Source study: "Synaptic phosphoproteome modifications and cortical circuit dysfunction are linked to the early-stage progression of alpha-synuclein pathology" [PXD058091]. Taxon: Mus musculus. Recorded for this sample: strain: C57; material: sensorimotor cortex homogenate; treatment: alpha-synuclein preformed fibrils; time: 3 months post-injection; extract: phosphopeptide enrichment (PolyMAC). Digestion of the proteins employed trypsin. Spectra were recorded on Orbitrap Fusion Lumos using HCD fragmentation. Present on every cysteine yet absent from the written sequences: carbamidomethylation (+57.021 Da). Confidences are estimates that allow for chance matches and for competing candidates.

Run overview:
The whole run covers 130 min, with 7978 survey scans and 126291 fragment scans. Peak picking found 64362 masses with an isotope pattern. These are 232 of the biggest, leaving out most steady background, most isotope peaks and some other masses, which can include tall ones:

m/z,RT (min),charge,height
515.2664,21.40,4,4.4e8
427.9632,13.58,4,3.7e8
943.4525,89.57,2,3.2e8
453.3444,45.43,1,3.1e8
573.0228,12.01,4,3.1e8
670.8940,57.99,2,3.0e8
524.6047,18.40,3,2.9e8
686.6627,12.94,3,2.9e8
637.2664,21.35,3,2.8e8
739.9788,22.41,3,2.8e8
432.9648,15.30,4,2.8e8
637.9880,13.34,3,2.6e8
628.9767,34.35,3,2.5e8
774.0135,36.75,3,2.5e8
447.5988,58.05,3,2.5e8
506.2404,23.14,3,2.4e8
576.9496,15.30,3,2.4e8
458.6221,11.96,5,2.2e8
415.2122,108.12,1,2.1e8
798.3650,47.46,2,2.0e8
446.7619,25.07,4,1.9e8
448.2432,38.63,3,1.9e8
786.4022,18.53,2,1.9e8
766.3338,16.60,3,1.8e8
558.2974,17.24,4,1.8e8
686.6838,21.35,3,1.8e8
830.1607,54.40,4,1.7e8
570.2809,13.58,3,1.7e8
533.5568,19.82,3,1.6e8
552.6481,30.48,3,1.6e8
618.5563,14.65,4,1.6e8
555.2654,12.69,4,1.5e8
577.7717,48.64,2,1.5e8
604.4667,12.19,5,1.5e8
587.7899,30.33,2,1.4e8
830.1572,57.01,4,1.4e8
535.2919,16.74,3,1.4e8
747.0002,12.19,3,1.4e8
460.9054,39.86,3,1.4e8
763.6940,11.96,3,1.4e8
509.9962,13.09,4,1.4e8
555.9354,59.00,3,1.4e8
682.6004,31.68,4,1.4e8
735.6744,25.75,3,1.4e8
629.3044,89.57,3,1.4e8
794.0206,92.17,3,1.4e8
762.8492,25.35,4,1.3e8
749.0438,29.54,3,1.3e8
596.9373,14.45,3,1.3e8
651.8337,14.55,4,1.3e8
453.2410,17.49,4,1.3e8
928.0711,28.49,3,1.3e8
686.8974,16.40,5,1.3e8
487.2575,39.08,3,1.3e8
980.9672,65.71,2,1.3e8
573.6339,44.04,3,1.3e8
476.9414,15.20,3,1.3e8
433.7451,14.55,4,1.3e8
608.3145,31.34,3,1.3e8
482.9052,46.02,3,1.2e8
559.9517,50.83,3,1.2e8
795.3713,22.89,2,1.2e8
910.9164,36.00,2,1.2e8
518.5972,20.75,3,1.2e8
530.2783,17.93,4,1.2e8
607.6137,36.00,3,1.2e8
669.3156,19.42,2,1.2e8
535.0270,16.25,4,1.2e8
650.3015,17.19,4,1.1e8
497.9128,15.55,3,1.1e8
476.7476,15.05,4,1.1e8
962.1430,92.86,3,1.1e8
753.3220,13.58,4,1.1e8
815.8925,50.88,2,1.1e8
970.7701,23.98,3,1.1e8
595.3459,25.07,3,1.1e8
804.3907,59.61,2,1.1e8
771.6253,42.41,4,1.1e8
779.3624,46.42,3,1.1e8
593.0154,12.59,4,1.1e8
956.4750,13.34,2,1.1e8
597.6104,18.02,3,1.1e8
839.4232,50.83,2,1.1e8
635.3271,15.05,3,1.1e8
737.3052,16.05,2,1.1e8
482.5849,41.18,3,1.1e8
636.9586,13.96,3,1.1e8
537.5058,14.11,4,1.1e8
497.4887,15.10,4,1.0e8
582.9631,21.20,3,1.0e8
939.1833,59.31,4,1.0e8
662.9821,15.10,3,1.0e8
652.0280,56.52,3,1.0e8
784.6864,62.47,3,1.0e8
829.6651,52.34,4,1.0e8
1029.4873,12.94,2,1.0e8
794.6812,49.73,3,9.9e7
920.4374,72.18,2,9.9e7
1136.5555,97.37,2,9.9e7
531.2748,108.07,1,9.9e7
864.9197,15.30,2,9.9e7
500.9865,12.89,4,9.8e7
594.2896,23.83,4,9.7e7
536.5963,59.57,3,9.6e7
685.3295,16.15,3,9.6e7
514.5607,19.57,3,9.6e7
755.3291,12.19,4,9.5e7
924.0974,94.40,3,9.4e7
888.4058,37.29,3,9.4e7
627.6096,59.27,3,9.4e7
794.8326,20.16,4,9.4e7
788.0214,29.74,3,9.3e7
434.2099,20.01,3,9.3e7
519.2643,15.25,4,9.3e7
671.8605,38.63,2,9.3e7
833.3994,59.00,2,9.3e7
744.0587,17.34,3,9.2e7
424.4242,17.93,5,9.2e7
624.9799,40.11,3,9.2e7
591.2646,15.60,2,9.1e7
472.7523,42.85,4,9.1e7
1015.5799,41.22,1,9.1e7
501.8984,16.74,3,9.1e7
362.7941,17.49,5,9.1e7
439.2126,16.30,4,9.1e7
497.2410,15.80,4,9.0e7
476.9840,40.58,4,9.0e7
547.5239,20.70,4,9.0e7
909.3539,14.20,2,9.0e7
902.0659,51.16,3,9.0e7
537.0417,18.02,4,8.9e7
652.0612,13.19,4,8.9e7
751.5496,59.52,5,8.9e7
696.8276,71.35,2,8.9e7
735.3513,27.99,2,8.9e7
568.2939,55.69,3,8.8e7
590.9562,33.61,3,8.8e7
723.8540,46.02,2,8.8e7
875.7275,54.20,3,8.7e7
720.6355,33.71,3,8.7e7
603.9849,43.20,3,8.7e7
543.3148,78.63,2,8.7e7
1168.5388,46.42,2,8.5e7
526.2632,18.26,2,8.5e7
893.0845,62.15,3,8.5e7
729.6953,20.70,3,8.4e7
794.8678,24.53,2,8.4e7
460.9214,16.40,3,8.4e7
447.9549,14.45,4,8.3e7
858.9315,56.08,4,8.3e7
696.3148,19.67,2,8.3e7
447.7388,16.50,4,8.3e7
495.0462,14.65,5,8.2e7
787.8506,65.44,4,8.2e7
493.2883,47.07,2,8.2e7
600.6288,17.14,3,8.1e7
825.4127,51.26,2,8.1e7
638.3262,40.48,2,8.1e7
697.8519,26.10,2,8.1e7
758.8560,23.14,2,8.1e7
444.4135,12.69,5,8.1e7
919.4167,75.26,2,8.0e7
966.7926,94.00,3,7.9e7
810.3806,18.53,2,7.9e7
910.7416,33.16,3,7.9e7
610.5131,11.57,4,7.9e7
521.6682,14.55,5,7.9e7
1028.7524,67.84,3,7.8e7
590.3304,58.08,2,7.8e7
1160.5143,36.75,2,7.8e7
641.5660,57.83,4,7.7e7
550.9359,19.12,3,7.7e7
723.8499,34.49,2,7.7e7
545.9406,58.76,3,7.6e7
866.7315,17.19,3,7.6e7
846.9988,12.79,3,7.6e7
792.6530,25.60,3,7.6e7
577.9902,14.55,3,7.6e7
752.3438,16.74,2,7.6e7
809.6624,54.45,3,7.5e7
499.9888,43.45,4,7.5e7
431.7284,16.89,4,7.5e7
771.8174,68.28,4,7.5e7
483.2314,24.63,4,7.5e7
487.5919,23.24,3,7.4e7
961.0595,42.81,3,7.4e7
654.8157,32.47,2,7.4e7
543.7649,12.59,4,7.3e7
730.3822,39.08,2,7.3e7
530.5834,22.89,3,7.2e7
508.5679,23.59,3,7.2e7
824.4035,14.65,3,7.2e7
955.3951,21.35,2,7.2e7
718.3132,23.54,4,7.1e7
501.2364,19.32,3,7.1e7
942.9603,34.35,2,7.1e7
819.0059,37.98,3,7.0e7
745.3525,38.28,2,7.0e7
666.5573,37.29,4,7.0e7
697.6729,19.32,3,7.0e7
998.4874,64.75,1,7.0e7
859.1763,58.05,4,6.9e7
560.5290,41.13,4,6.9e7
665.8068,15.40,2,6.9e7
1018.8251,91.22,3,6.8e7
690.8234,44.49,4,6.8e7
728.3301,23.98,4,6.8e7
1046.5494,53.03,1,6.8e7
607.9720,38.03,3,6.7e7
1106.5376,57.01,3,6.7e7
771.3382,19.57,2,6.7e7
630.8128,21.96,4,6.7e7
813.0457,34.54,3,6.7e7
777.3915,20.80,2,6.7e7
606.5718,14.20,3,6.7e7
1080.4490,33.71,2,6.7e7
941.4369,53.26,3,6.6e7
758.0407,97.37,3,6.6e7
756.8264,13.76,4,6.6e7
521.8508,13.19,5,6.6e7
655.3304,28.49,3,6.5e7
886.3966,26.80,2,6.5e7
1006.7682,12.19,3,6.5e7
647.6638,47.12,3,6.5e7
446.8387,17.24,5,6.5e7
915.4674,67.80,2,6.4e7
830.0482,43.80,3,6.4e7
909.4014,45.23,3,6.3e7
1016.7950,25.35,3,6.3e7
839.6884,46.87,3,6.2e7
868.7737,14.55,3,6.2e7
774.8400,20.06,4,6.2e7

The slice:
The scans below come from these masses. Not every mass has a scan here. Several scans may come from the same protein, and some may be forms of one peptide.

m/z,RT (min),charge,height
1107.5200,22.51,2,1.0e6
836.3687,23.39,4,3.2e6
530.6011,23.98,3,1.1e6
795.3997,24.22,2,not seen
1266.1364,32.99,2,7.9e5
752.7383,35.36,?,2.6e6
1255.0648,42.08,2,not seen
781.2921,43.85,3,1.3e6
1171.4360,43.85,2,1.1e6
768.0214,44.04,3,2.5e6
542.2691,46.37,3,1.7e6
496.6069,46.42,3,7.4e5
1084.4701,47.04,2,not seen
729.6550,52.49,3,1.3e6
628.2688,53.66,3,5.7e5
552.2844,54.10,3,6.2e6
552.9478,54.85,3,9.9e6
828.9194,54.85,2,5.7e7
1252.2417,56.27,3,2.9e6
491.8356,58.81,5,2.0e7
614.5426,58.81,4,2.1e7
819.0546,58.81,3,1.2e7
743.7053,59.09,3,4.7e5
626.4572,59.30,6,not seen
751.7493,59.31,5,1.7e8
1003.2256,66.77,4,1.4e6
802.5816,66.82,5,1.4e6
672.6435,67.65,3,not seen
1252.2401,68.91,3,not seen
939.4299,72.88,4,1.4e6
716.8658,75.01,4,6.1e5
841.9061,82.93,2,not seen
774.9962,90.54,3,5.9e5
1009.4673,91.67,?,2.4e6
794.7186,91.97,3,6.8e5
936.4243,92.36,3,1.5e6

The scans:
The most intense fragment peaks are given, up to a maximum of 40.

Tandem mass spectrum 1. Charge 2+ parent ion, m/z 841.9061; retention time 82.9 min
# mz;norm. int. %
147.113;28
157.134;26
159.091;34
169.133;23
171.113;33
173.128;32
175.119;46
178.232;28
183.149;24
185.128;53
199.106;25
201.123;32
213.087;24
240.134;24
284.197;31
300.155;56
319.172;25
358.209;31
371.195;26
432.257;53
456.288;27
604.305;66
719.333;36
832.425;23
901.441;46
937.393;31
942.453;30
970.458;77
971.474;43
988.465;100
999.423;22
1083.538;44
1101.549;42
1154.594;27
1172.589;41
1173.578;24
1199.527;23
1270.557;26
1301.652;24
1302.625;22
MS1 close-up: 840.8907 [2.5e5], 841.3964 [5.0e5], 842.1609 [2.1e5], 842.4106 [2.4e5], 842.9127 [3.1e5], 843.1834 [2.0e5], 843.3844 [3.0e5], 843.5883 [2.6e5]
Top hit: LAVEALSS(+79.97)LDGDLSGR [confident]
Ion assignments: 988.465 (y10-98), 604.305 (y6), 300.155 (int(AVE)), 185.128 (b2), 432.257 (y4), 901.441 (y9-98), 175.119 (y1), 1101.549 (y11-98), 1172.589 (y12-98), 719.333 (y7), 171.113 (int(AV)), 201.123 (int(LS)), 173.128 (int(LS-28)), 284.197 (b3), 1270.557 (y12), 157.134 (a2), 371.195 (int(AVEA)), 319.172 (y3), 1301.652 (y13-98), 1199.527 (y11), 832.425 (y8), 999.423 (y9)

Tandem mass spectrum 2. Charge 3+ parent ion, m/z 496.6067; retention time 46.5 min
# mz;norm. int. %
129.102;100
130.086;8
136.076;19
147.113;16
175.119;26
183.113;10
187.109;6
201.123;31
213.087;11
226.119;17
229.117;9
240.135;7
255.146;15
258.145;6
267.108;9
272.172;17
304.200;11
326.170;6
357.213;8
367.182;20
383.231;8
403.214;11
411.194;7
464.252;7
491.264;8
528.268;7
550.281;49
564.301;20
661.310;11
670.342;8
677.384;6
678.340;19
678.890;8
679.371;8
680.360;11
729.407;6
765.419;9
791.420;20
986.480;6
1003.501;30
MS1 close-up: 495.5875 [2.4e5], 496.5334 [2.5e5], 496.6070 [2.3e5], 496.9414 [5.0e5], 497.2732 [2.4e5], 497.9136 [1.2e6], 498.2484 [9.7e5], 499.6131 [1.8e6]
Top hit: KDIKPDLQFMPR [confident]
Ion assignments: 550.281 (y4), 201.123 (int(DI-28)), 1003.501 (y8), 175.119 (y1), 791.420 (y6), 678.340 (y5), 272.172 (y2), 226.119 (b2-18), 255.146 (y2-17), 403.214 (y3), 213.087 (int(PD)), 661.310 (y5-17), 680.360 (y11^2+), 229.117 (int(DI)), 679.371 (b6-18), 357.213 (b3), 326.170 (int(PDL)), 986.480 (y8-17)

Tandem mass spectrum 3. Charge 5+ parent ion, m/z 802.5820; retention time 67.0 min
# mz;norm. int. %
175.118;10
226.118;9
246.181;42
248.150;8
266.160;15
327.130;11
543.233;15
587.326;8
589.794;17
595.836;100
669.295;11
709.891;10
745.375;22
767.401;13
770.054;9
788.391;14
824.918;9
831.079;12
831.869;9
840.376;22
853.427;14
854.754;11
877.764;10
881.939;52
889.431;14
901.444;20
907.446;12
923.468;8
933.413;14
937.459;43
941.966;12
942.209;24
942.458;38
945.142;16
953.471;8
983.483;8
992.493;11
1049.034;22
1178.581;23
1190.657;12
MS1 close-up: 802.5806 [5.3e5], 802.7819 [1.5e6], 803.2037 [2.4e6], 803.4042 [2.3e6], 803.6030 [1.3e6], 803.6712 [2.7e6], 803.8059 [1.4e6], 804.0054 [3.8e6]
Top hit: HGGYQPSDEHKTDLNPDNLQGGDDLDPNYVLSSRVR [probable]
Ion assignments: 595.836 (y10^2+), 881.939 (y16^2+), 937.459 (y17-17^2+), 840.376 (b15^2+), 266.160 (int(HK)), 543.233 (b5), 853.427 (y15^2+), 767.401 (y13^2+), 1190.657 (y10), 669.295 (b12^2+), 327.130 (int(NPD)), 709.891 (y12^2+), 175.118 (y1), 226.118 (int(QP)), 831.869 (b15-17^2+), 824.918 (y14^2+), 587.326 (y5-17)

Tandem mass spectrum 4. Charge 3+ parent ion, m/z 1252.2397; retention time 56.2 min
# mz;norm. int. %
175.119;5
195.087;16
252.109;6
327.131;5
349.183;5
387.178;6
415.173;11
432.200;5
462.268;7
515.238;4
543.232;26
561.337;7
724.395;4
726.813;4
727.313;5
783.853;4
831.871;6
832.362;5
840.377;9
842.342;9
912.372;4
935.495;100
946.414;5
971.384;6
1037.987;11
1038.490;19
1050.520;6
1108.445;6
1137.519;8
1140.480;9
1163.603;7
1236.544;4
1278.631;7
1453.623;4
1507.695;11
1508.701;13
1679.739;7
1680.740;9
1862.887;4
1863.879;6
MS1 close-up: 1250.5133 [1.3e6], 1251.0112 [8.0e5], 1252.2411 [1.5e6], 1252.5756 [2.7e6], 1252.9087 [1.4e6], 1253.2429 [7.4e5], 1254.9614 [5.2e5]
Top hit: HGGYQPSDEHKTDLNPDNLQGGDDLDPNYVLSSR with an M+1 precursor [likely] or HGGYQPSDEHKTDLNPDN(+0.98)LQGGDDLDPNYVLSSR [unlikely]
Ion assignments for the leading candidate: 935.495 (y8), 543.232 (b5), 1038.490 (y19^2+ iso1), 195.087 (b2), 1508.701 (y14 iso1), 415.173 (b4), 1037.987 (y19^2+), 1507.695 (y14), 842.342 (b8), 1680.740 (b15 iso1), 840.377 (b15^2+), 1679.739 (b15), 1163.603 (y10), 462.268 (y4), 1278.631 (y11), 561.337 (y5), 1050.520 (y9), 971.384 (b9), 1863.879 (y17 iso1), 1108.445 (b10), 252.109 (b3), 387.178 (a4), 727.313 (b7), 946.414 (b17^2+), 175.119 (y1), 327.131 (int(NPD)), 349.183 (y3), 1236.544 (b11), 515.238 (a5), 726.813 (b13^2+), 724.395 (y6), 1862.887 (y17)

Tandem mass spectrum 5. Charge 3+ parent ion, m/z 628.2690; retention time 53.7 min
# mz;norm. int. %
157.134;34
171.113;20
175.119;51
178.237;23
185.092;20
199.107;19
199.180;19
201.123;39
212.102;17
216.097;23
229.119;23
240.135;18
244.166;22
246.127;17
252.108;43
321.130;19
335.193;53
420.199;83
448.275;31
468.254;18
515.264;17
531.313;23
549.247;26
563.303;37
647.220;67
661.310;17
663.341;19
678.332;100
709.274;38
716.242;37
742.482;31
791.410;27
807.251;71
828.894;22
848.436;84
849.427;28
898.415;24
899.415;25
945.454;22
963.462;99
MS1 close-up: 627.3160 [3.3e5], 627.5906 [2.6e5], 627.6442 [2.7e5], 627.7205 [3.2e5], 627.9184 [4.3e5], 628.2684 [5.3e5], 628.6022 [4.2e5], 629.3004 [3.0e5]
Top hit: HNS(+79.97)VECLDGLDDISTK [confident]
Ion assignments: 678.332 (y6), 963.462 (y9), 848.436 (y8), 420.199 (b4-98), 807.251 (b6), 647.220 (b5), 335.193 (y3), 252.108 (b2), 201.123 (int(IS)), 709.274 (b6-98), 563.303 (y5), 448.275 (y4), 791.410 (y7), 549.247 (b5-98), 229.119 (int(VE)), 945.454 (y9-18), 171.113 (int(GL)), 321.130 (b3-98), 661.310 (y6-17)

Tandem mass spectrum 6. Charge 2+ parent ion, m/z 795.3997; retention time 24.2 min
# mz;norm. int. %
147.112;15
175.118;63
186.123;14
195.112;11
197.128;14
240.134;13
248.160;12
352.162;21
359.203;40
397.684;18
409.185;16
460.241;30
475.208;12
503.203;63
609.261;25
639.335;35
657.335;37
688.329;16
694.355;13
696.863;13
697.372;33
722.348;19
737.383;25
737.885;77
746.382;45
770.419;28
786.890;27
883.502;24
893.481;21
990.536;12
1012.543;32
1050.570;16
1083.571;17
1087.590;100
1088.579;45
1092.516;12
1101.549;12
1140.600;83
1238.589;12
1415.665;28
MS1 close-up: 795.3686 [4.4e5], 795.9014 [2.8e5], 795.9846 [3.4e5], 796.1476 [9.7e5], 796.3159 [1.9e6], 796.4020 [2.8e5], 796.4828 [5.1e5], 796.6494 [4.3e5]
Top hit: DCARPPPPPLQADR [confident]
Ion assignments: 1087.590 (y10), 737.885 (y13^2+), 503.203 (b4), 175.118 (y1), 1415.665 (b13), 786.890 (precursor-17^2+), 893.481 (y8), 397.684 (b7^2+), 475.208 (a4), 990.536 (y9), 1101.549 (b10)

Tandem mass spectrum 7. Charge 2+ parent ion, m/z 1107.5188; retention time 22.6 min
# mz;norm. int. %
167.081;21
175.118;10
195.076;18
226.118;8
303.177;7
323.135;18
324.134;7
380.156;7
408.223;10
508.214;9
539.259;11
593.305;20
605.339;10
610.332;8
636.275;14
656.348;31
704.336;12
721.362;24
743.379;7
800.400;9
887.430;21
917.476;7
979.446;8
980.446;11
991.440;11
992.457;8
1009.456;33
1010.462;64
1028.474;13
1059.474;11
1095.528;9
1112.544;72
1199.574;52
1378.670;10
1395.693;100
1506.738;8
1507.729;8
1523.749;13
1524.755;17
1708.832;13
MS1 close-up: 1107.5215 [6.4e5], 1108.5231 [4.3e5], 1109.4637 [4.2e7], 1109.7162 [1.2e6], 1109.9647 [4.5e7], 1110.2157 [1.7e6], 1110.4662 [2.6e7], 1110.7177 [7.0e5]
Top hit: LS(+79.97)PQGQQPVSPQSGSPQQQR [confident]
Ion assignments: 1395.693 (y13), 1112.544 (y10), 1199.574 (y11), 656.348 (y5), 721.362 (b7-98), 887.430 (y8), 593.305 (b6-98), 1524.755 (y14 iso1), 1708.832 (y16), 1523.749 (y14), 539.259 (int(PQGQQ)), 175.118 (y1), 408.223 (b4-98), 1378.670 (y13-17), 800.400 (y7), 1507.729 (y14-17 iso1), 226.118 (int(PQ)), 1506.738 (y14-17), 743.379 (y6), 917.476 (b9-98), 303.177 (y2)

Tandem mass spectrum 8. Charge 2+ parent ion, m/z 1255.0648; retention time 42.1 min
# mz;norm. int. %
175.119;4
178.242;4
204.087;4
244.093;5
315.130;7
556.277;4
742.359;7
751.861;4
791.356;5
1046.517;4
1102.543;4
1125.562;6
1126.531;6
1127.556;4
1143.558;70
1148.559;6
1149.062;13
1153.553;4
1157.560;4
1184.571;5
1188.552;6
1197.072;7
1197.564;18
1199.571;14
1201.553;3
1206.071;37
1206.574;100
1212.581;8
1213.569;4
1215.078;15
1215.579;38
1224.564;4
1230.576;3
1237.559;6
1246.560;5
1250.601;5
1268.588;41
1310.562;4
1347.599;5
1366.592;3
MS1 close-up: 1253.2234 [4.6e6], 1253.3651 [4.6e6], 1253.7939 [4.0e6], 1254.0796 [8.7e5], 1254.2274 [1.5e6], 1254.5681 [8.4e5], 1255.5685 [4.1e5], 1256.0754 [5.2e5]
Top hit: DGAAVAAVSADRDS(+79.97)PPCAGLNATSR [probable]
Ion assignments: 1206.574 (precursor-98^2+ iso1), 1143.558 (y11), 1268.588 (b14-98), 1206.071 (precursor-98^2+), 1197.564 (y24^2+), 1199.571 (b13), 1149.062 (y24-98^2+ iso1), 1212.581 (y12-98), 742.359 (b9), 315.130 (b4), 1148.559 (y24-98^2+), 1126.531 (y11-17), 1188.552 (y24-18^2+), 1125.562 (y11-18), 791.356 (y14^2+), 1246.560 (precursor-17^2+), 244.093 (b3), 175.119 (y1), 556.277 (b7), 1046.517 (y10), 1310.562 (y12)

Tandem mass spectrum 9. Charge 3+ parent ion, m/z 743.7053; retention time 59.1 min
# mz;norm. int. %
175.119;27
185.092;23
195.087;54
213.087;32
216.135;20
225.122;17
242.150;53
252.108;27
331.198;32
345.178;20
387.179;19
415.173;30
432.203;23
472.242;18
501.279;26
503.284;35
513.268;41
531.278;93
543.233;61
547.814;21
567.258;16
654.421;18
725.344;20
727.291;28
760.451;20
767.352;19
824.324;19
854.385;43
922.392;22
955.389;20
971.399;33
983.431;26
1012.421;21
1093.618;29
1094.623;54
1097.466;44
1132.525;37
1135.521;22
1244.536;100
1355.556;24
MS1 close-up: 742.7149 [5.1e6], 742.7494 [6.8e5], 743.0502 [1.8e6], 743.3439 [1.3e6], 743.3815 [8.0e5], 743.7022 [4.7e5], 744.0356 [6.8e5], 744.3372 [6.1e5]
Top hit: HNSVECLDGLDDISTKLPSK with an M+1 precursor [probable]
Ion assignments: 331.198 (y3), 727.291 (b6), 252.108 (b2), 1355.556 (b12), 1012.421 (b9), 955.389 (b8), 216.135 (y2-18), 760.451 (y7), 567.258 (b5)

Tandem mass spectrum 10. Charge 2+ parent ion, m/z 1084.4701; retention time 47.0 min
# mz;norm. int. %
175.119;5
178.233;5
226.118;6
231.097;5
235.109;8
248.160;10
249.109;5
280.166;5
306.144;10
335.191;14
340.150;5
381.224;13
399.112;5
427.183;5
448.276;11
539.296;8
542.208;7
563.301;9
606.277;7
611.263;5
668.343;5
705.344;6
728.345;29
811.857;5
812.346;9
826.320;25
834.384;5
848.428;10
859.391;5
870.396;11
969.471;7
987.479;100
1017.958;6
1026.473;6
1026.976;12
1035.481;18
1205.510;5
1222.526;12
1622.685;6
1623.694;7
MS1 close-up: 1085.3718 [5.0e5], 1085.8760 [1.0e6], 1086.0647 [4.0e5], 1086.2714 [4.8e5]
Relative to scan 5, the neutral mass is about 285.14 Da heavier. Recurring here: scan 5's y3, y4, y5 and y8.
Top hit: ERHNS(+79.97)VECLDGLDDISTK [probable]
Ion assignments: 1035.481 (precursor-98^2+), 335.191 (y3), 1222.526 (b10-98), 448.276 (y4), 248.160 (y2), 848.428 (y8), 563.301 (y5), 1623.694 (b14-98 iso1), 606.277 (b5-98), 1622.685 (b14-98), 705.344 (b6-98), 811.857 (b14-98^2+), 834.384 (b7-98)

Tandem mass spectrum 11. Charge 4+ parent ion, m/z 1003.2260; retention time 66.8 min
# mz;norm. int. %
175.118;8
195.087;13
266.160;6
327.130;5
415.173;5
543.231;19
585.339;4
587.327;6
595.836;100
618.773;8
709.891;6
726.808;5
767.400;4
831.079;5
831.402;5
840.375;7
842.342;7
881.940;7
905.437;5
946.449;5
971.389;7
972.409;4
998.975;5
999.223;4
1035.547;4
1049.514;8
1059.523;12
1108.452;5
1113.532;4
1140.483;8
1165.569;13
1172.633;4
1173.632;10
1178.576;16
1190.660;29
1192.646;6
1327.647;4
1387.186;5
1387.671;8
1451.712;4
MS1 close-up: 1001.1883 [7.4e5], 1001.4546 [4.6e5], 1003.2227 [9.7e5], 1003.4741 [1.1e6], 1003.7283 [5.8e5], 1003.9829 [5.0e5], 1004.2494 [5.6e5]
Top hit: HGGYQPSDEHKTDLNPDNLQGGDDLDPNYVLSSRVR with an M+1 precursor [probable] or HGGYQPSDEHKTDLN(+0.98)PDNLQGGDDLDPNYVLSSRVR [unlikely]
Either deamidation, or the instrument picked a heavier isotope.
Ion assignments for the leading candidate: 595.836 (y10^2+), 1190.660 (y10), 543.231 (b5), 195.087 (b2), 1165.569 (y21^2+), 1059.523 (y19^2+), 1173.632 (y10-17), 618.773 (b11^2+), 175.118 (y1), 842.342 (b8), 840.375 (b15^2+), 881.940 (y16^2+), 971.389 (b9), 266.160 (int(HK)), 587.327 (y5-17), 709.891 (y12^2+), 1387.186 (y25^2+), 415.173 (b4), 327.130 (int(NPD)), 726.808 (b13^2+), 1108.452 (b10), 767.400 (y13^2+), 1327.647 (y24-18^2+), 1172.633 (y10-18)

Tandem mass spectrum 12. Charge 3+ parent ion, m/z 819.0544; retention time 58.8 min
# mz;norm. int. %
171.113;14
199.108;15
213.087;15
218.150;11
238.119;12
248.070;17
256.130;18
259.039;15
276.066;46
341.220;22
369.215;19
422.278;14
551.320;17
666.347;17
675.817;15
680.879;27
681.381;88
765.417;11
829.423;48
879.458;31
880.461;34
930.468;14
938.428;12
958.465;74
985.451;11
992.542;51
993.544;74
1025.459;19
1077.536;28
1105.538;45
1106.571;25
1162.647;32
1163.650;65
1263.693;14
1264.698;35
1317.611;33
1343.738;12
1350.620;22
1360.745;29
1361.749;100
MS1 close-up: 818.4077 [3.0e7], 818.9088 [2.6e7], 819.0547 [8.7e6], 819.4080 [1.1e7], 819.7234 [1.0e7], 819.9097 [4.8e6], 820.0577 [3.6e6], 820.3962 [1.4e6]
Top hit: LRFPAEDEFPDLSSHNNHMAK [probable]
Ion assignments: 958.465 (b8), 829.423 (b7), 1105.538 (b9), 1317.611 (b11), 1077.536 (a9), 1350.620 (y12), 1025.459 (y9), 675.817 (y12^2+), 930.468 (a8), 938.428 (y8), 218.150 (y2), 985.451 (b17^2+)
Apparently also in the isolation window: DCPTGILNVDEFKK/2 at m/z 818.41, with 276.066 (b2), 422.278 (y3), 551.320 (y4), 666.347 (y5), 765.417 (y6), 879.458 (y7), 992.542 (y8), 1162.647 (y10), 1263.693 (y11), 1360.745 (y12)

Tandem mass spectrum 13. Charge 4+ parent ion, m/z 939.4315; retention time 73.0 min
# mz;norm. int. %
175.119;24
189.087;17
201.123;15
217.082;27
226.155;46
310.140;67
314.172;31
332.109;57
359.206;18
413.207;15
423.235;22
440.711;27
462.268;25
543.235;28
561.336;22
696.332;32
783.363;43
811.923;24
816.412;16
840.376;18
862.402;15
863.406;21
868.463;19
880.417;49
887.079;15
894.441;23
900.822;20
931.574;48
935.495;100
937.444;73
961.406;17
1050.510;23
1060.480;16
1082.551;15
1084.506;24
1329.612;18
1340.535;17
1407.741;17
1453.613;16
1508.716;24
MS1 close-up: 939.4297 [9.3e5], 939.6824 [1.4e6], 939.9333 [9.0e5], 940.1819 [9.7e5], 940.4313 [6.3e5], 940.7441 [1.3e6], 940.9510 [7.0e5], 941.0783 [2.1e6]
Top hit: HGGYQPSDEHKTDLNPDNLQGGDDLDPNYVLSSR with an M+1 precursor [unlikely] or HGGYQPSDEHKTDLNPDN(+0.98)LQGGDDLDPNYVLSSR [unlikely]
Either deamidation, or the instrument picked a heavier isotope.
Ion assignments for the leading candidate: 935.495 (y8), 332.109 (int(SDE)), 783.363 (b14^2+), 543.235 (b5), 462.268 (y4), 175.119 (y1), 1050.510 (y9), 561.336 (y5), 840.376 (b15^2+)

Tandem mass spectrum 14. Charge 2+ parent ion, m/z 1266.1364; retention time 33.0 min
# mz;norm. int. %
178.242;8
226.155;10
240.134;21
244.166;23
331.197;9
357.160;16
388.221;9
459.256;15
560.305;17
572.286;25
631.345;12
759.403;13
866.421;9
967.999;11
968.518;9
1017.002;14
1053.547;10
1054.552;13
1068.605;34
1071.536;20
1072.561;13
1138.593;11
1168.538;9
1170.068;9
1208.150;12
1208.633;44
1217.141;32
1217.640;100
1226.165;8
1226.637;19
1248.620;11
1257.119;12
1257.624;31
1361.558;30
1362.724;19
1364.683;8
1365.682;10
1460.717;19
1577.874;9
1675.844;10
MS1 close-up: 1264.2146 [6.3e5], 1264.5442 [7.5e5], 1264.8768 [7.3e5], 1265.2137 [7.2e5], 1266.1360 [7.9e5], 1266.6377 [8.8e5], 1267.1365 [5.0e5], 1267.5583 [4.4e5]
Top hit: ELEKPMQSKPQS(+79.97)PVIQATAGSPK [probable]
Ion assignments: 1068.605 (y11), 1217.141 (precursor-98^2+), 1257.624 (precursor-17^2+), 572.286 (int(PMQSK)), 244.166 (y2), 1460.717 (y14), 1362.724 (y14-98), 560.305 (y6), 357.160 (int(PMQ)), 459.256 (y5), 759.403 (y8), 1054.552 (b9-18 iso1), 1257.119 (precursor-18^2+), 631.345 (y7), 1675.844 (y16), 226.155 (y2-18), 1365.682 (b12-98), 1053.547 (b9-18), 331.197 (y3), 1577.874 (y16-98), 388.221 (y4)

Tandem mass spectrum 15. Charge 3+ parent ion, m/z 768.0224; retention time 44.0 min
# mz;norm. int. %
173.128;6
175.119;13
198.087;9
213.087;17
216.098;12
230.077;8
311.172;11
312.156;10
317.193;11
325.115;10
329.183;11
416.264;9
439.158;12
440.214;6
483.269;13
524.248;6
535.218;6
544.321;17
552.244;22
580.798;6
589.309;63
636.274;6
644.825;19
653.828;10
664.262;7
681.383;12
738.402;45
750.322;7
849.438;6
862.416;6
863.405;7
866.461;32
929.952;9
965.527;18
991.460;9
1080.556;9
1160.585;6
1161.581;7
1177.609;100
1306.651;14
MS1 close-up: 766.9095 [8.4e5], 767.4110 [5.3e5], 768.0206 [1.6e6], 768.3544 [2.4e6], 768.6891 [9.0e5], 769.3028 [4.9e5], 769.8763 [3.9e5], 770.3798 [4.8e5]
Top hit: QSLSS(+79.97)ADNLEPDVQGHQVAAR [possible] or QSLS(+79.97)SADNLEPDVQGHQVAAR [possible]
Localization is not certain.
Ion assignments for the leading candidate: 1177.609 (y11), 589.309 (y11^2+), 738.402 (y7), 866.461 (y8), 644.825 (y12-18^2+), 965.527 (y9), 213.087 (int(PD)), 544.321 (y5), 1306.651 (y12), 175.119 (y1), 483.269 (y9^2+), 439.158 (int(LSS(+79.97)A)), 681.383 (y6), 216.098 (b2), 311.172 (b3-18), 329.183 (b3), 317.193 (y3), 312.156 (b3-17), 653.828 (y12^2+), 416.264 (y4), 198.087 (b2-18), 1080.556 (y10), 230.077 (int(DN)), 1161.581 (y11-17 iso1), 849.438 (y8-17), 580.798 (y11-17^2+), 440.214 (int(PDVQ)), 1160.585 (y11-17)

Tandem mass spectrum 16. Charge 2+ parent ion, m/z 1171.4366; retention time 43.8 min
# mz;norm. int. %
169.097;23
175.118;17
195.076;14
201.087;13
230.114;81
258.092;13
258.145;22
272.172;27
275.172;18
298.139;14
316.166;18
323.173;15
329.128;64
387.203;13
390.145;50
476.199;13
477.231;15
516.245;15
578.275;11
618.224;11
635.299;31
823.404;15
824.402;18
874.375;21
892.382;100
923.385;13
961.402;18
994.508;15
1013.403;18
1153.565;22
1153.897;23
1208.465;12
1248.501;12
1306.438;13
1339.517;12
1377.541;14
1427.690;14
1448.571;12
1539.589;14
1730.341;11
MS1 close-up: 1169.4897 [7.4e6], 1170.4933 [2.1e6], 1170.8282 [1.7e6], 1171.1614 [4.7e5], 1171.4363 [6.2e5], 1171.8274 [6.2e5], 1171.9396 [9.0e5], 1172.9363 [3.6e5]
Top hit: TQCPAFAEMSCS(+79.97)PCGTSDQK [confident]
Ion assignments: 892.382 (y8), 230.114 (b2), 329.128 (int(CPA)), 390.145 (b3), 635.299 (y6), 169.097 (int(PA)), 258.145 (y2-17), 874.375 (y8-18), 961.402 (y9-98), 275.172 (y2), 316.166 (int(PAF)), 516.245 (int(PAFAE)), 477.231 (y4), 1539.589 (y14-98), 387.203 (int(PAFA)), 201.087 (int(AE)), 258.092 (int(CP)), 1306.438 (y11), 476.199 (int(CPAF)), 1208.465 (y11-98), 1339.517 (y12-98), 578.275 (y5)

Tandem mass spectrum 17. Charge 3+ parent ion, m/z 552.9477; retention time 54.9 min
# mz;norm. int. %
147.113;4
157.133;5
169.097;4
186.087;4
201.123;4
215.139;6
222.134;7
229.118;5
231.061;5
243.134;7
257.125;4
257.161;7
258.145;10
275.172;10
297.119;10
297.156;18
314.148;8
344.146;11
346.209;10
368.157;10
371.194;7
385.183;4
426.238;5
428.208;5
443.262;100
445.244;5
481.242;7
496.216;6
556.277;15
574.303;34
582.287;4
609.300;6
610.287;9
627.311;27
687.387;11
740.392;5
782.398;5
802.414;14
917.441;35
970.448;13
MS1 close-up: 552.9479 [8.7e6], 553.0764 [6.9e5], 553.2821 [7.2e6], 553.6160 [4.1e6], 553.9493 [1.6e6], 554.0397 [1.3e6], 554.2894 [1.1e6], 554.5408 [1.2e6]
Top hit: LEQGQAIDDLMPAQK [confident]
Ion assignments: 443.262 (y4), 917.441 (y8), 574.303 (y5), 627.311 (b6), 297.156 (int(PAQ)), 556.277 (b5), 802.414 (y7), 970.448 (b9), 687.387 (y6), 344.146 (int(IDD)), 258.145 (y2-17), 275.172 (y2), 346.209 (y3), 610.287 (b6-17), 314.148 (int(QGQ)), 243.134 (b2), 257.161 (y2-18), 222.134 (y4^2+), 371.194 (b3), 609.300 (b6-18), 215.139 (a2), 231.061 (int(DD)), 740.392 (b7), 229.118 (int(ID)), 426.238 (y4-17), 201.123 (int(ID-28)), 147.113 (y1), 169.097 (int(PA)), 186.087 (int(QG)), 385.183 (int(QGQA)), 257.125 (int(GQA))

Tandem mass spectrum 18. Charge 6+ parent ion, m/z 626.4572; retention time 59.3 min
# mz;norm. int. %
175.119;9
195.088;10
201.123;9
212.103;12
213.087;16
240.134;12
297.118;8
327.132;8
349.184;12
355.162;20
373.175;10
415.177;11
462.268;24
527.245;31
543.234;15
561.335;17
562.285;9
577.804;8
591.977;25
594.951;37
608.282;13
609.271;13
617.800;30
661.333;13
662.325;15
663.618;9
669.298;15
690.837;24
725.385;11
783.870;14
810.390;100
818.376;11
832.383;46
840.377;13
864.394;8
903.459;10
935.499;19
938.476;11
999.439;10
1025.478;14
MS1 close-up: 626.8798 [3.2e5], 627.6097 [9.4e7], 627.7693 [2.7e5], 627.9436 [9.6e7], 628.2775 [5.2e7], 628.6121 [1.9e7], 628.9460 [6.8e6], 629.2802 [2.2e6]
Against scan 3, this peptide measures about 255.17 Da lighter. The peaks in common include scan 3's b5, b12^2+, b15^2+ and y1. Moved by the same mass: that scan's y10 to 935.499 (y8 here).
Top hit: HGGYQPSDEHKTDLNPDNLQGGDDLDPNYVLSSR [probable]
Ion assignments: 462.268 (y4), 935.499 (y8), 561.335 (y5), 669.298 (b12^2+), 543.234 (b5), 840.377 (b15^2+), 349.184 (y3), 415.177 (b4), 195.088 (b2), 175.119 (y1), 327.132 (int(NPD))

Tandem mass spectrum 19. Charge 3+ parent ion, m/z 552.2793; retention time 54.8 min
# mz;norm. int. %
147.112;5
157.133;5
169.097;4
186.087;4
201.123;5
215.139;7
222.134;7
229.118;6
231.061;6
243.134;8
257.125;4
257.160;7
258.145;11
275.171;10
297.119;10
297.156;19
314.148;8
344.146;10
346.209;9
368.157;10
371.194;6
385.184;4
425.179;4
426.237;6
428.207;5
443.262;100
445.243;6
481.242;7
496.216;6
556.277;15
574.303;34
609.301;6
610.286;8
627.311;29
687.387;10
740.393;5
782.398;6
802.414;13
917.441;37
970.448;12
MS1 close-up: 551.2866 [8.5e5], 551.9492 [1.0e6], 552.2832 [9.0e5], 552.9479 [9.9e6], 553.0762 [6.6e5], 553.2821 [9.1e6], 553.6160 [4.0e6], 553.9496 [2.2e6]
Top hit: LEQGQAIDD(-18.01)LM(+15.99)PAQK [possible] or LEQGQAID(-18.01)DLM(+15.99)PAQK [possible]
Localization is not certain.
Ion assignments for the leading candidate: 443.262 (y4), 627.311 (b6), 297.156 (int(PAQ)), 556.277 (b5), 258.145 (y2-17), 275.171 (y2), 346.209 (y3), 243.134 (b2), 610.286 (b6-17), 314.148 (int(QGQ)), 215.139 (a2), 257.160 (y2-18), 222.134 (y4^2+), 371.194 (b3), 609.301 (b6-18), 426.237 (y4-17), 229.118 (int(ID)), 201.123 (int(ID-28)), 740.393 (b7), 147.112 (y1), 257.125 (int(GQA)), 186.087 (int(QG)), 169.097 (int(PA)), 385.184 (int(QGQA))

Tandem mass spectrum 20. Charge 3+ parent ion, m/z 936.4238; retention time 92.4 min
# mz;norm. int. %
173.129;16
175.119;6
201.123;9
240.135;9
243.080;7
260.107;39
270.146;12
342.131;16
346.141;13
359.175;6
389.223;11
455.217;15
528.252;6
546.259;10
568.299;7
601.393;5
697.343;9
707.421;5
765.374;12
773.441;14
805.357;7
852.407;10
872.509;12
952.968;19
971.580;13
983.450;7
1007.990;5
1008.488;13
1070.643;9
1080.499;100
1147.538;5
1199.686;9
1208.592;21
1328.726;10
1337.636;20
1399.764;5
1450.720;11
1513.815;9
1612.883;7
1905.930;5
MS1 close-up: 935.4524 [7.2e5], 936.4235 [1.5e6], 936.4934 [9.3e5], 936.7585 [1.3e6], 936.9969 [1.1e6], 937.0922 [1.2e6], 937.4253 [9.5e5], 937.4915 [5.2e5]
Top hit: SLS(+79.97)FEMQPDELLEKPMSPMQYAR [probable] or S(+79.97)LSFEMQPDELLEKPMSPMQYAR [unlikely]
Localization is not certain.
Ion assignments for the leading candidate: 1080.499 (y9), 1208.592 (y10), 1337.636 (y11), 952.968 (y16^2+), 342.131 (int(PDE)), 173.129 (a2), 455.217 (int(PDEL)), 1008.488 (y17-17^2+), 765.374 (y6), 270.146 (b3-98), 1450.720 (y12), 852.407 (y7), 546.259 (b5-98), 201.123 (b2), 697.343 (int(PDELLE)), 983.450 (y8), 805.357 (b7-98), 568.299 (int(PDELL)), 175.119 (y1), 1007.990 (y17-18^2+)
Apparently also in the isolation window: MQVNAEEVVVGDLVEIK/2 at m/z 936.49, with 260.107 (b2), 359.175 (b3), 601.393 (y5), 773.441 (y7), 872.509 (y8), 971.580 (y9), 1070.643 (y10), 1199.686 (y11), 1328.726 (y12), 1399.764 (y13), 1513.815 (y14), 1612.883 (y15)

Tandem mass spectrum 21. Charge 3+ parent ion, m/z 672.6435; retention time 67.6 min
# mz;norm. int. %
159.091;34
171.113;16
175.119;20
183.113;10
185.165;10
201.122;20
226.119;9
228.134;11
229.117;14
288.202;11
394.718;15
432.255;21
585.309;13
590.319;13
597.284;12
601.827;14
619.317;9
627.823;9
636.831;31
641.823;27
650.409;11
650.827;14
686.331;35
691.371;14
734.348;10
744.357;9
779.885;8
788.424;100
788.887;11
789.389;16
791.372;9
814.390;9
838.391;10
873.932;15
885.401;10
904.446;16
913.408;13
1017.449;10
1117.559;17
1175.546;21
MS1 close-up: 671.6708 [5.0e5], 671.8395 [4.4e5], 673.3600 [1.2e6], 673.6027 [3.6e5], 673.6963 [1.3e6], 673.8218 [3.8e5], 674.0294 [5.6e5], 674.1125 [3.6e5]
Top hit: DGAWTNPVGTCLFHNNGR [probable]
Ion assignments: 686.331 (y12^2+), 159.091 (imm. W), 1175.546 (y10), 175.119 (y1), 597.284 (y5), 1017.449 (y8), 734.348 (y13-18^2+), 744.357 (y6)
Apparently also in the isolation window: DKNNYVGLVNIPTASVTGR/3 at m/z 673.36, with 432.255 (y4), 691.371 (y7), 788.424 (y8), 791.372 (b7), 904.446 (b8), 1117.559 (b10)

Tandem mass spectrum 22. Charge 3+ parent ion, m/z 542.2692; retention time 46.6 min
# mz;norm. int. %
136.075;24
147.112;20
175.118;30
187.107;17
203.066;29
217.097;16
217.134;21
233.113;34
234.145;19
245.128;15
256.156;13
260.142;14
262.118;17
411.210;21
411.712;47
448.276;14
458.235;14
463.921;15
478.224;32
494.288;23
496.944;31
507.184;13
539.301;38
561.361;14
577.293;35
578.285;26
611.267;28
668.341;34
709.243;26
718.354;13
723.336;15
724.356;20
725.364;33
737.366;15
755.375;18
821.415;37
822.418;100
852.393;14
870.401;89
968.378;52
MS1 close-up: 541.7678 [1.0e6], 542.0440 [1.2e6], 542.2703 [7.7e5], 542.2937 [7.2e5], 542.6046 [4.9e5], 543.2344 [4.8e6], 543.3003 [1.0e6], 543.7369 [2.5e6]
Top hit: no peptide assigned

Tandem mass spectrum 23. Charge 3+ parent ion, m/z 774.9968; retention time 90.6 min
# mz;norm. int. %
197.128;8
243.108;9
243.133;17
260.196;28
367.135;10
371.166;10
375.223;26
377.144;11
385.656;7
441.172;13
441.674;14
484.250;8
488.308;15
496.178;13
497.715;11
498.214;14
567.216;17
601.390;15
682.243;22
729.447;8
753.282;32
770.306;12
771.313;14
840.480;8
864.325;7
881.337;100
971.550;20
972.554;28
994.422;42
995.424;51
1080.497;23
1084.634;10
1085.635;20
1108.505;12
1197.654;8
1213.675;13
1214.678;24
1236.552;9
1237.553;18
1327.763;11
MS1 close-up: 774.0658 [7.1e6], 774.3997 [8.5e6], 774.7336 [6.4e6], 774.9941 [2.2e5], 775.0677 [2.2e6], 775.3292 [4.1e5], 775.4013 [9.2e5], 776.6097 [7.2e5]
Top hit: SMSAPS(+79.97)DLEMIGNEDLEFTR with an M+1 precursor [unlikely] or S(+79.97)MSAPSDLEMIGNEDLEFTR with an M+1 precursor [unlikely]
Localization is not certain.
Ion assignments for the leading candidate: 1080.497 (y9), 377.144 (b4)

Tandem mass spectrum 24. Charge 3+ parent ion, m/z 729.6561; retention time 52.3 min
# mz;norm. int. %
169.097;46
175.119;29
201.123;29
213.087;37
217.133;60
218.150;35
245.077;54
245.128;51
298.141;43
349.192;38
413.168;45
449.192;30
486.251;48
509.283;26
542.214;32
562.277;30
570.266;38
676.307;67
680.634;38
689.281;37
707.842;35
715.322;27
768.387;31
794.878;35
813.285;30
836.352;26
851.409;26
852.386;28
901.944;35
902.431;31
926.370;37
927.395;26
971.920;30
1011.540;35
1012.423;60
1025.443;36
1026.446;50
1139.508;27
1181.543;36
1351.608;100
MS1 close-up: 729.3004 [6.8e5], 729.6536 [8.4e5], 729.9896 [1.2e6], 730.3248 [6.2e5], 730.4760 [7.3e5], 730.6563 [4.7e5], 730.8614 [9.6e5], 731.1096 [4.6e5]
Top hit: FPAEDEFPDLSSHNN(+0.98)HMAK [likely] or FPAEDEFPDLSSHN(+0.98)NHMAK [unlikely]
Localization is not certain.
Ion assignments for the leading candidate: 1351.608 (y12), 676.307 (y12^2+), 217.133 (a2), 1012.423 (b18-17^2+), 245.077 (int(ED)), 245.128 (b2), 1026.446 (y9), 486.251 (y4), 169.097 (int(PA)), 413.168 (int(PAED)), 298.141 (int(PAE)), 570.266 (y10^2+), 680.634 (y18^3+), 349.192 (y3), 213.087 (int(PD)), 689.281 (b6), 218.150 (y2), 542.214 (int(PAEDE)), 971.920 (y17^2+), 201.123 (y2-17), 852.386 (y7), 715.322 (y6), 927.395 (y16-18^2+), 836.352 (b7)

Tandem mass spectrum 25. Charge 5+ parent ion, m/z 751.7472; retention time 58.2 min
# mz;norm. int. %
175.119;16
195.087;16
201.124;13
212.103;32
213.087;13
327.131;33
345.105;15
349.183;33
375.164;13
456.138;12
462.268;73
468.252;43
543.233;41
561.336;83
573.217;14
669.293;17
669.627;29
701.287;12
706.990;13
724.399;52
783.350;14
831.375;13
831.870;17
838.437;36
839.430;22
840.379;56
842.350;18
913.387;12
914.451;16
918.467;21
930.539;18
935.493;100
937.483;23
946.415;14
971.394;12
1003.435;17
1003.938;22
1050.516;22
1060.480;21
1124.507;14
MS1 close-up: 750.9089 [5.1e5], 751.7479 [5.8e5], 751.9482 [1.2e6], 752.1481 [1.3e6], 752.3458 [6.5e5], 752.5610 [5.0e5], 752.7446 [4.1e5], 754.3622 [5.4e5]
Top hit: HGGYQPSDEHKTDLNPDNLQGGDDLDPNYVLSSR with an M+1 precursor [possible] or HGGYQPSDEHKTDLNPDN(+0.98)LQGGDDLDPNYVLSSR [unlikely]
Either deamidation, or the instrument picked a heavier isotope.
Ion assignments for the leading candidate: 935.493 (y8), 561.336 (y5), 462.268 (y4), 840.379 (b15^2+), 724.399 (y6), 468.252 (y8^2+), 543.233 (b5), 838.437 (y7), 349.183 (y3), 327.131 (int(NPD)), 212.103 (int(NP)), 1003.938 (b18^2+ iso1), 1050.516 (y9), 918.467 (y8-17), 842.350 (b8), 831.870 (b15-17^2+), 669.293 (b12^2+), 1003.435 (b18^2+), 195.087 (b2), 175.119 (y1), 345.105 (int(GGDD)), 946.415 (b17^2+), 783.350 (b14^2+), 706.990 (b19^3+), 213.087 (int(PD)), 201.124 (int(LS)), 375.164 (int(PNY)), 831.375 (b15-18^2+), 971.394 (b9)

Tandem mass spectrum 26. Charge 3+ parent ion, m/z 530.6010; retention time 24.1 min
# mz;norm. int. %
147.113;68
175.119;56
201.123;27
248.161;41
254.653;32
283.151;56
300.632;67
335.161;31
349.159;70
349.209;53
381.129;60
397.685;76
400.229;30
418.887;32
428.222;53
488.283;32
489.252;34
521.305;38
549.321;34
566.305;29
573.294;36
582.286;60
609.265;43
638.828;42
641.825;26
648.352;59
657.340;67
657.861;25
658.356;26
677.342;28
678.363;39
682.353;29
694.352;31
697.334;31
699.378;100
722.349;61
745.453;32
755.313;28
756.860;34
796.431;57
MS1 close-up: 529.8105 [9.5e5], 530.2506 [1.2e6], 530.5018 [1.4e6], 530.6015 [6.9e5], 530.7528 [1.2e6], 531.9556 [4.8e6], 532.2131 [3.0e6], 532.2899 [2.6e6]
Top hit: DCARPPPPPLQADR [probable]
Ion assignments: 699.378 (y6), 397.685 (b7^2+), 349.159 (b6^2+), 300.632 (b5^2+), 796.431 (y7), 175.119 (y1), 682.353 (y6-17), 641.825 (b12-18^2+), 657.861 (y12^2+)

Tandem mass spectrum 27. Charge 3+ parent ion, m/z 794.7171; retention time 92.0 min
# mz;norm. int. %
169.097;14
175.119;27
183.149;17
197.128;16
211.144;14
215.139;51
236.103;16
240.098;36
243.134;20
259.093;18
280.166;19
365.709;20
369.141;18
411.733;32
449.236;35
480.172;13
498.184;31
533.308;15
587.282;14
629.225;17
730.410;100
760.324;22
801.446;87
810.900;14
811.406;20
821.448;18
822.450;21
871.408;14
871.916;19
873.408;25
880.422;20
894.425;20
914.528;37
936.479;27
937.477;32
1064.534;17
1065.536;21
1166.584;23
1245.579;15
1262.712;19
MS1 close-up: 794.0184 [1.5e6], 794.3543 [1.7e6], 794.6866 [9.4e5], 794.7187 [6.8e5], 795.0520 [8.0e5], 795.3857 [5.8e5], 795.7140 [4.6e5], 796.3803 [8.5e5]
Top hit: EQEEMLLMSS(+79.97)PLIAPAITNSK [likely] or EQEEMLLMS(+79.97)SPLIAPAITNSK [unlikely]
Localization is not certain.
Ion assignments for the leading candidate: 730.410 (y7), 801.446 (y8), 215.139 (int(IT)), 914.528 (y9), 240.098 (b2-18), 449.236 (y4), 498.184 (b4-18), 873.408 (b7), 760.324 (b6), 365.709 (y7^2+), 369.141 (b3-18), 259.093 (int(EE)), 183.149 (int(PL-28)), 629.225 (b5-18), 197.128 (int(IT-18)), 169.097 (int(AP)), 211.144 (int(PL))

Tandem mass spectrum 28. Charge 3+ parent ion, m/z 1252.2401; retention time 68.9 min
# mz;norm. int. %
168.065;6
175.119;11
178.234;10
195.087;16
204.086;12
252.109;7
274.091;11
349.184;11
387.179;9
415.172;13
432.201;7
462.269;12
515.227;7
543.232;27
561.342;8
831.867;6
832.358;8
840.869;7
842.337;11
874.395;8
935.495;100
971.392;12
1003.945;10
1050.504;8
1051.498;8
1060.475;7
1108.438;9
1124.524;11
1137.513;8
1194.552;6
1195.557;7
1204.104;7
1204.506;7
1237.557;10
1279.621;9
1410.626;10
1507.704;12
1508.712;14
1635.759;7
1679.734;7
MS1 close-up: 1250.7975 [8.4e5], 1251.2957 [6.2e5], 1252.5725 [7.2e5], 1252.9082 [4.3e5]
Top hit: HGGYQPSDEHKTDLN(+0.98)PDNLQGGDDLDPNYVLSSR [possible] or HGGYQPSDEHKTDLNPDN(+0.98)LQGGDDLDPNYVLSSR [unlikely] or HGGYQPSDEHKTDLNPDNLQGGDDLDPNYVLSSR with an M+1 precursor [unlikely]
Ion assignments for the leading candidate: 935.495 (y8), 543.232 (b5), 195.087 (b2), 1508.712 (y14 iso1), 415.172 (b4), 971.392 (b9), 462.269 (y4), 1507.704 (y14), 349.184 (y3), 175.119 (y1), 842.337 (b8), 1003.945 (b18^2+), 1410.626 (b26^2+), 387.179 (a4), 1108.438 (b10), 1051.498 (y9 iso1), 832.358 (b15-17^2+), 1050.504 (y9), 561.342 (y5), 1635.759 (y15), 840.869 (b15^2+), 1060.475 (b19^2+), 252.109 (b3), 831.867 (b15-18^2+)

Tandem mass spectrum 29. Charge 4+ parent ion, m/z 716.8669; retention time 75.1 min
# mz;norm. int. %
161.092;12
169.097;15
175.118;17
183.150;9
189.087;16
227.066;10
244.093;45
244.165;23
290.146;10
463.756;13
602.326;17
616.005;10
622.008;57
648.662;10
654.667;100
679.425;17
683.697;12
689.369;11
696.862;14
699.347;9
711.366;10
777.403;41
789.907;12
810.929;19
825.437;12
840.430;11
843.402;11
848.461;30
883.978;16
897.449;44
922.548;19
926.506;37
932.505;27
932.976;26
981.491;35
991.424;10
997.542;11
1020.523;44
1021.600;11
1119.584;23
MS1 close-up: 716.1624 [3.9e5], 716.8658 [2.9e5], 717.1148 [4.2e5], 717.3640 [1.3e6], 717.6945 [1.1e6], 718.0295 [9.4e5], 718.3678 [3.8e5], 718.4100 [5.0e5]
Top hit: DQLQTFSEEHPVLLTEAPLNPSKN(+0.98)R [probable]
Ion assignments: 244.093 (b2), 897.449 (b24^3+), 926.506 (y8), 602.326 (y5), 175.118 (y1), 169.097 (y4^3+), 463.756 (y8^2+), 997.542 (y9), 711.366 (y19^3+), 227.066 (b2-17), 290.146 (y2), 699.347 (y6-17)

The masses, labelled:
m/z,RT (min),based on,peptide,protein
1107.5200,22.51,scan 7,LS(+79.97)PQGQQPVSPQSGSPQQQR,Syn3
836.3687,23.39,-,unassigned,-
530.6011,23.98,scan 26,DCARPPPPPLQADR,Hectd4
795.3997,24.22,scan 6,DCARPPPPPLQADR,Hectd4
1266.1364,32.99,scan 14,ELEKPMQSKPQS(+79.97)PVIQATAGSPK,Arfgef2
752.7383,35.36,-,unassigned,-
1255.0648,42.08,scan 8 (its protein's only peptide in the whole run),DGAAVAAVSADRDS(+79.97)PPCAGLNATSR,Gjc2 (rests on one peptide)
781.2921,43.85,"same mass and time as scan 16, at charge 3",TQCPAFAEMSCS(+79.97)PCGTSDQK,Hectd4
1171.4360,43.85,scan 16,TQCPAFAEMSCS(+79.97)PCGTSDQK,Hectd4
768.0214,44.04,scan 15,QSLSS(+79.97)ADNLEPDVQGHQVAAR (site uncertain),Arfgef2
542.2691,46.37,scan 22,unassigned,-
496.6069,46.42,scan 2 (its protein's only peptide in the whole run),KDIKPDLQFMPR,Cdh8 (rests on one peptide)
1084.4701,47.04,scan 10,ERHNS(+79.97)VECLDGLDDISTK,Kcnj3
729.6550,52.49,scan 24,FPAEDEFPDLSSHNN(+0.98)HMAK (site uncertain),Ckb
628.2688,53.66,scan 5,HNS(+79.97)VECLDGLDDISTK,Kcnj3
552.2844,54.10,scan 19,LEQGQAIDD(-18.01)LM(+15.99)PAQK (site uncertain),Ckb
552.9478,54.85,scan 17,LEQGQAIDDLMPAQK,Ckb
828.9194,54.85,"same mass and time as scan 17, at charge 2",LEQGQAIDDLMPAQK,Ckb
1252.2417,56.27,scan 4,HGGYQPSDEHKTDLNPDNLQGGDDLDPNYVLSSR with an M+1 precursor (modification uncertain),Ckb
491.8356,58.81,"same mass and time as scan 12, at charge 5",LRFPAEDEFPDLSSHNNHMAK,Ckb
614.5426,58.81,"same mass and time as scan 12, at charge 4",LRFPAEDEFPDLSSHNNHMAK,Ckb
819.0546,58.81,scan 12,LRFPAEDEFPDLSSHNNHMAK,Ckb
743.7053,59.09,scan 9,HNSVECLDGLDDISTKLPSK with an M+1 precursor,Kcnj3
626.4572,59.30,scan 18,HGGYQPSDEHKTDLNPDNLQGGDDLDPNYVLSSR,Ckb
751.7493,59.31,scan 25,HGGYQPSDEHKTDLNPDNLQGGDDLDPNYVLSSR with an M+1 precursor (uncertain),"Ckb, if the peptide is right"
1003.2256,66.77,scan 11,HGGYQPSDEHKTDLNPDNLQGGDDLDPNYVLSSRVR with an M+1 precursor,Ckb
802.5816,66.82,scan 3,HGGYQPSDEHKTDLNPDNLQGGDDLDPNYVLSSRVR,Ckb
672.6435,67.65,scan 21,DGAWTNPVGTCLFHNNGR,Hectd4
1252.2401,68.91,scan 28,HGGYQPSDEHKTDLN(+0.98)PDNLQGGDDLDPNYVLSSR (modification uncertain),Ckb
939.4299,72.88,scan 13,HGGYQPSDEHKTDLNPDNLQGGDDLDPNYVLSSR with an M+1 precursor (only a guess),"Ckb, if the peptide is right"
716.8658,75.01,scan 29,DQLQTFSEEHPVLLTEAPLNPSKN(+0.98)R,Actr1b
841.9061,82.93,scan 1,LAVEALSS(+79.97)LDGDLSGR,Ckb
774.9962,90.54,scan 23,SMSAPS(+79.97)DLEMIGNEDLEFTR with an M+1 precursor (only a guess),"Hectd4, if the peptide is right"
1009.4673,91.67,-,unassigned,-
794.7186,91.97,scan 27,EQEEMLLMSS(+79.97)PLIAPAITNSK (site uncertain),Kcnj3
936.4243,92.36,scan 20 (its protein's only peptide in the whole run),SLS(+79.97)FEMQPDELLEKPMSPMQYAR (site uncertain),Ivns1abp (rests on one peptide)

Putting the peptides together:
- Scans 1, 3, 4, 11, 12, 17, 18, 19, 24 and 28: 6 peptides of Creatine kinase B-type (Ckb, Q04447). These scans cover residues 12-32, 97-132, 157-172 and 367-381 of its 381 residues. Scans 13 and 25 may belong here too.
- Scans 5, 9, 10 and 27: 4 peptides of G protein-activated inward rectifier potassium channel 1 (Kcnj3, P63250). These scans cover residues 360-402 of its 501 residues.
- Scans 6, 16, 21 and 26: 3 peptides of HECT domain E3 ubiquitin protein ligase 4 (Hectd4, E9Q2E4). These scans cover residues 1017-1036, 2344-2357 and 2449-2466 of its 4418 residues. Scan 23 may belong here too.
- Scans 14 and 15: 2 peptides of Brefeldin A-inhibited guanine nucleotide-exchange protein 2 (Arfgef2, A2A5R2). These scans cover residues 207-229 and 352-372 of its 1792 residues.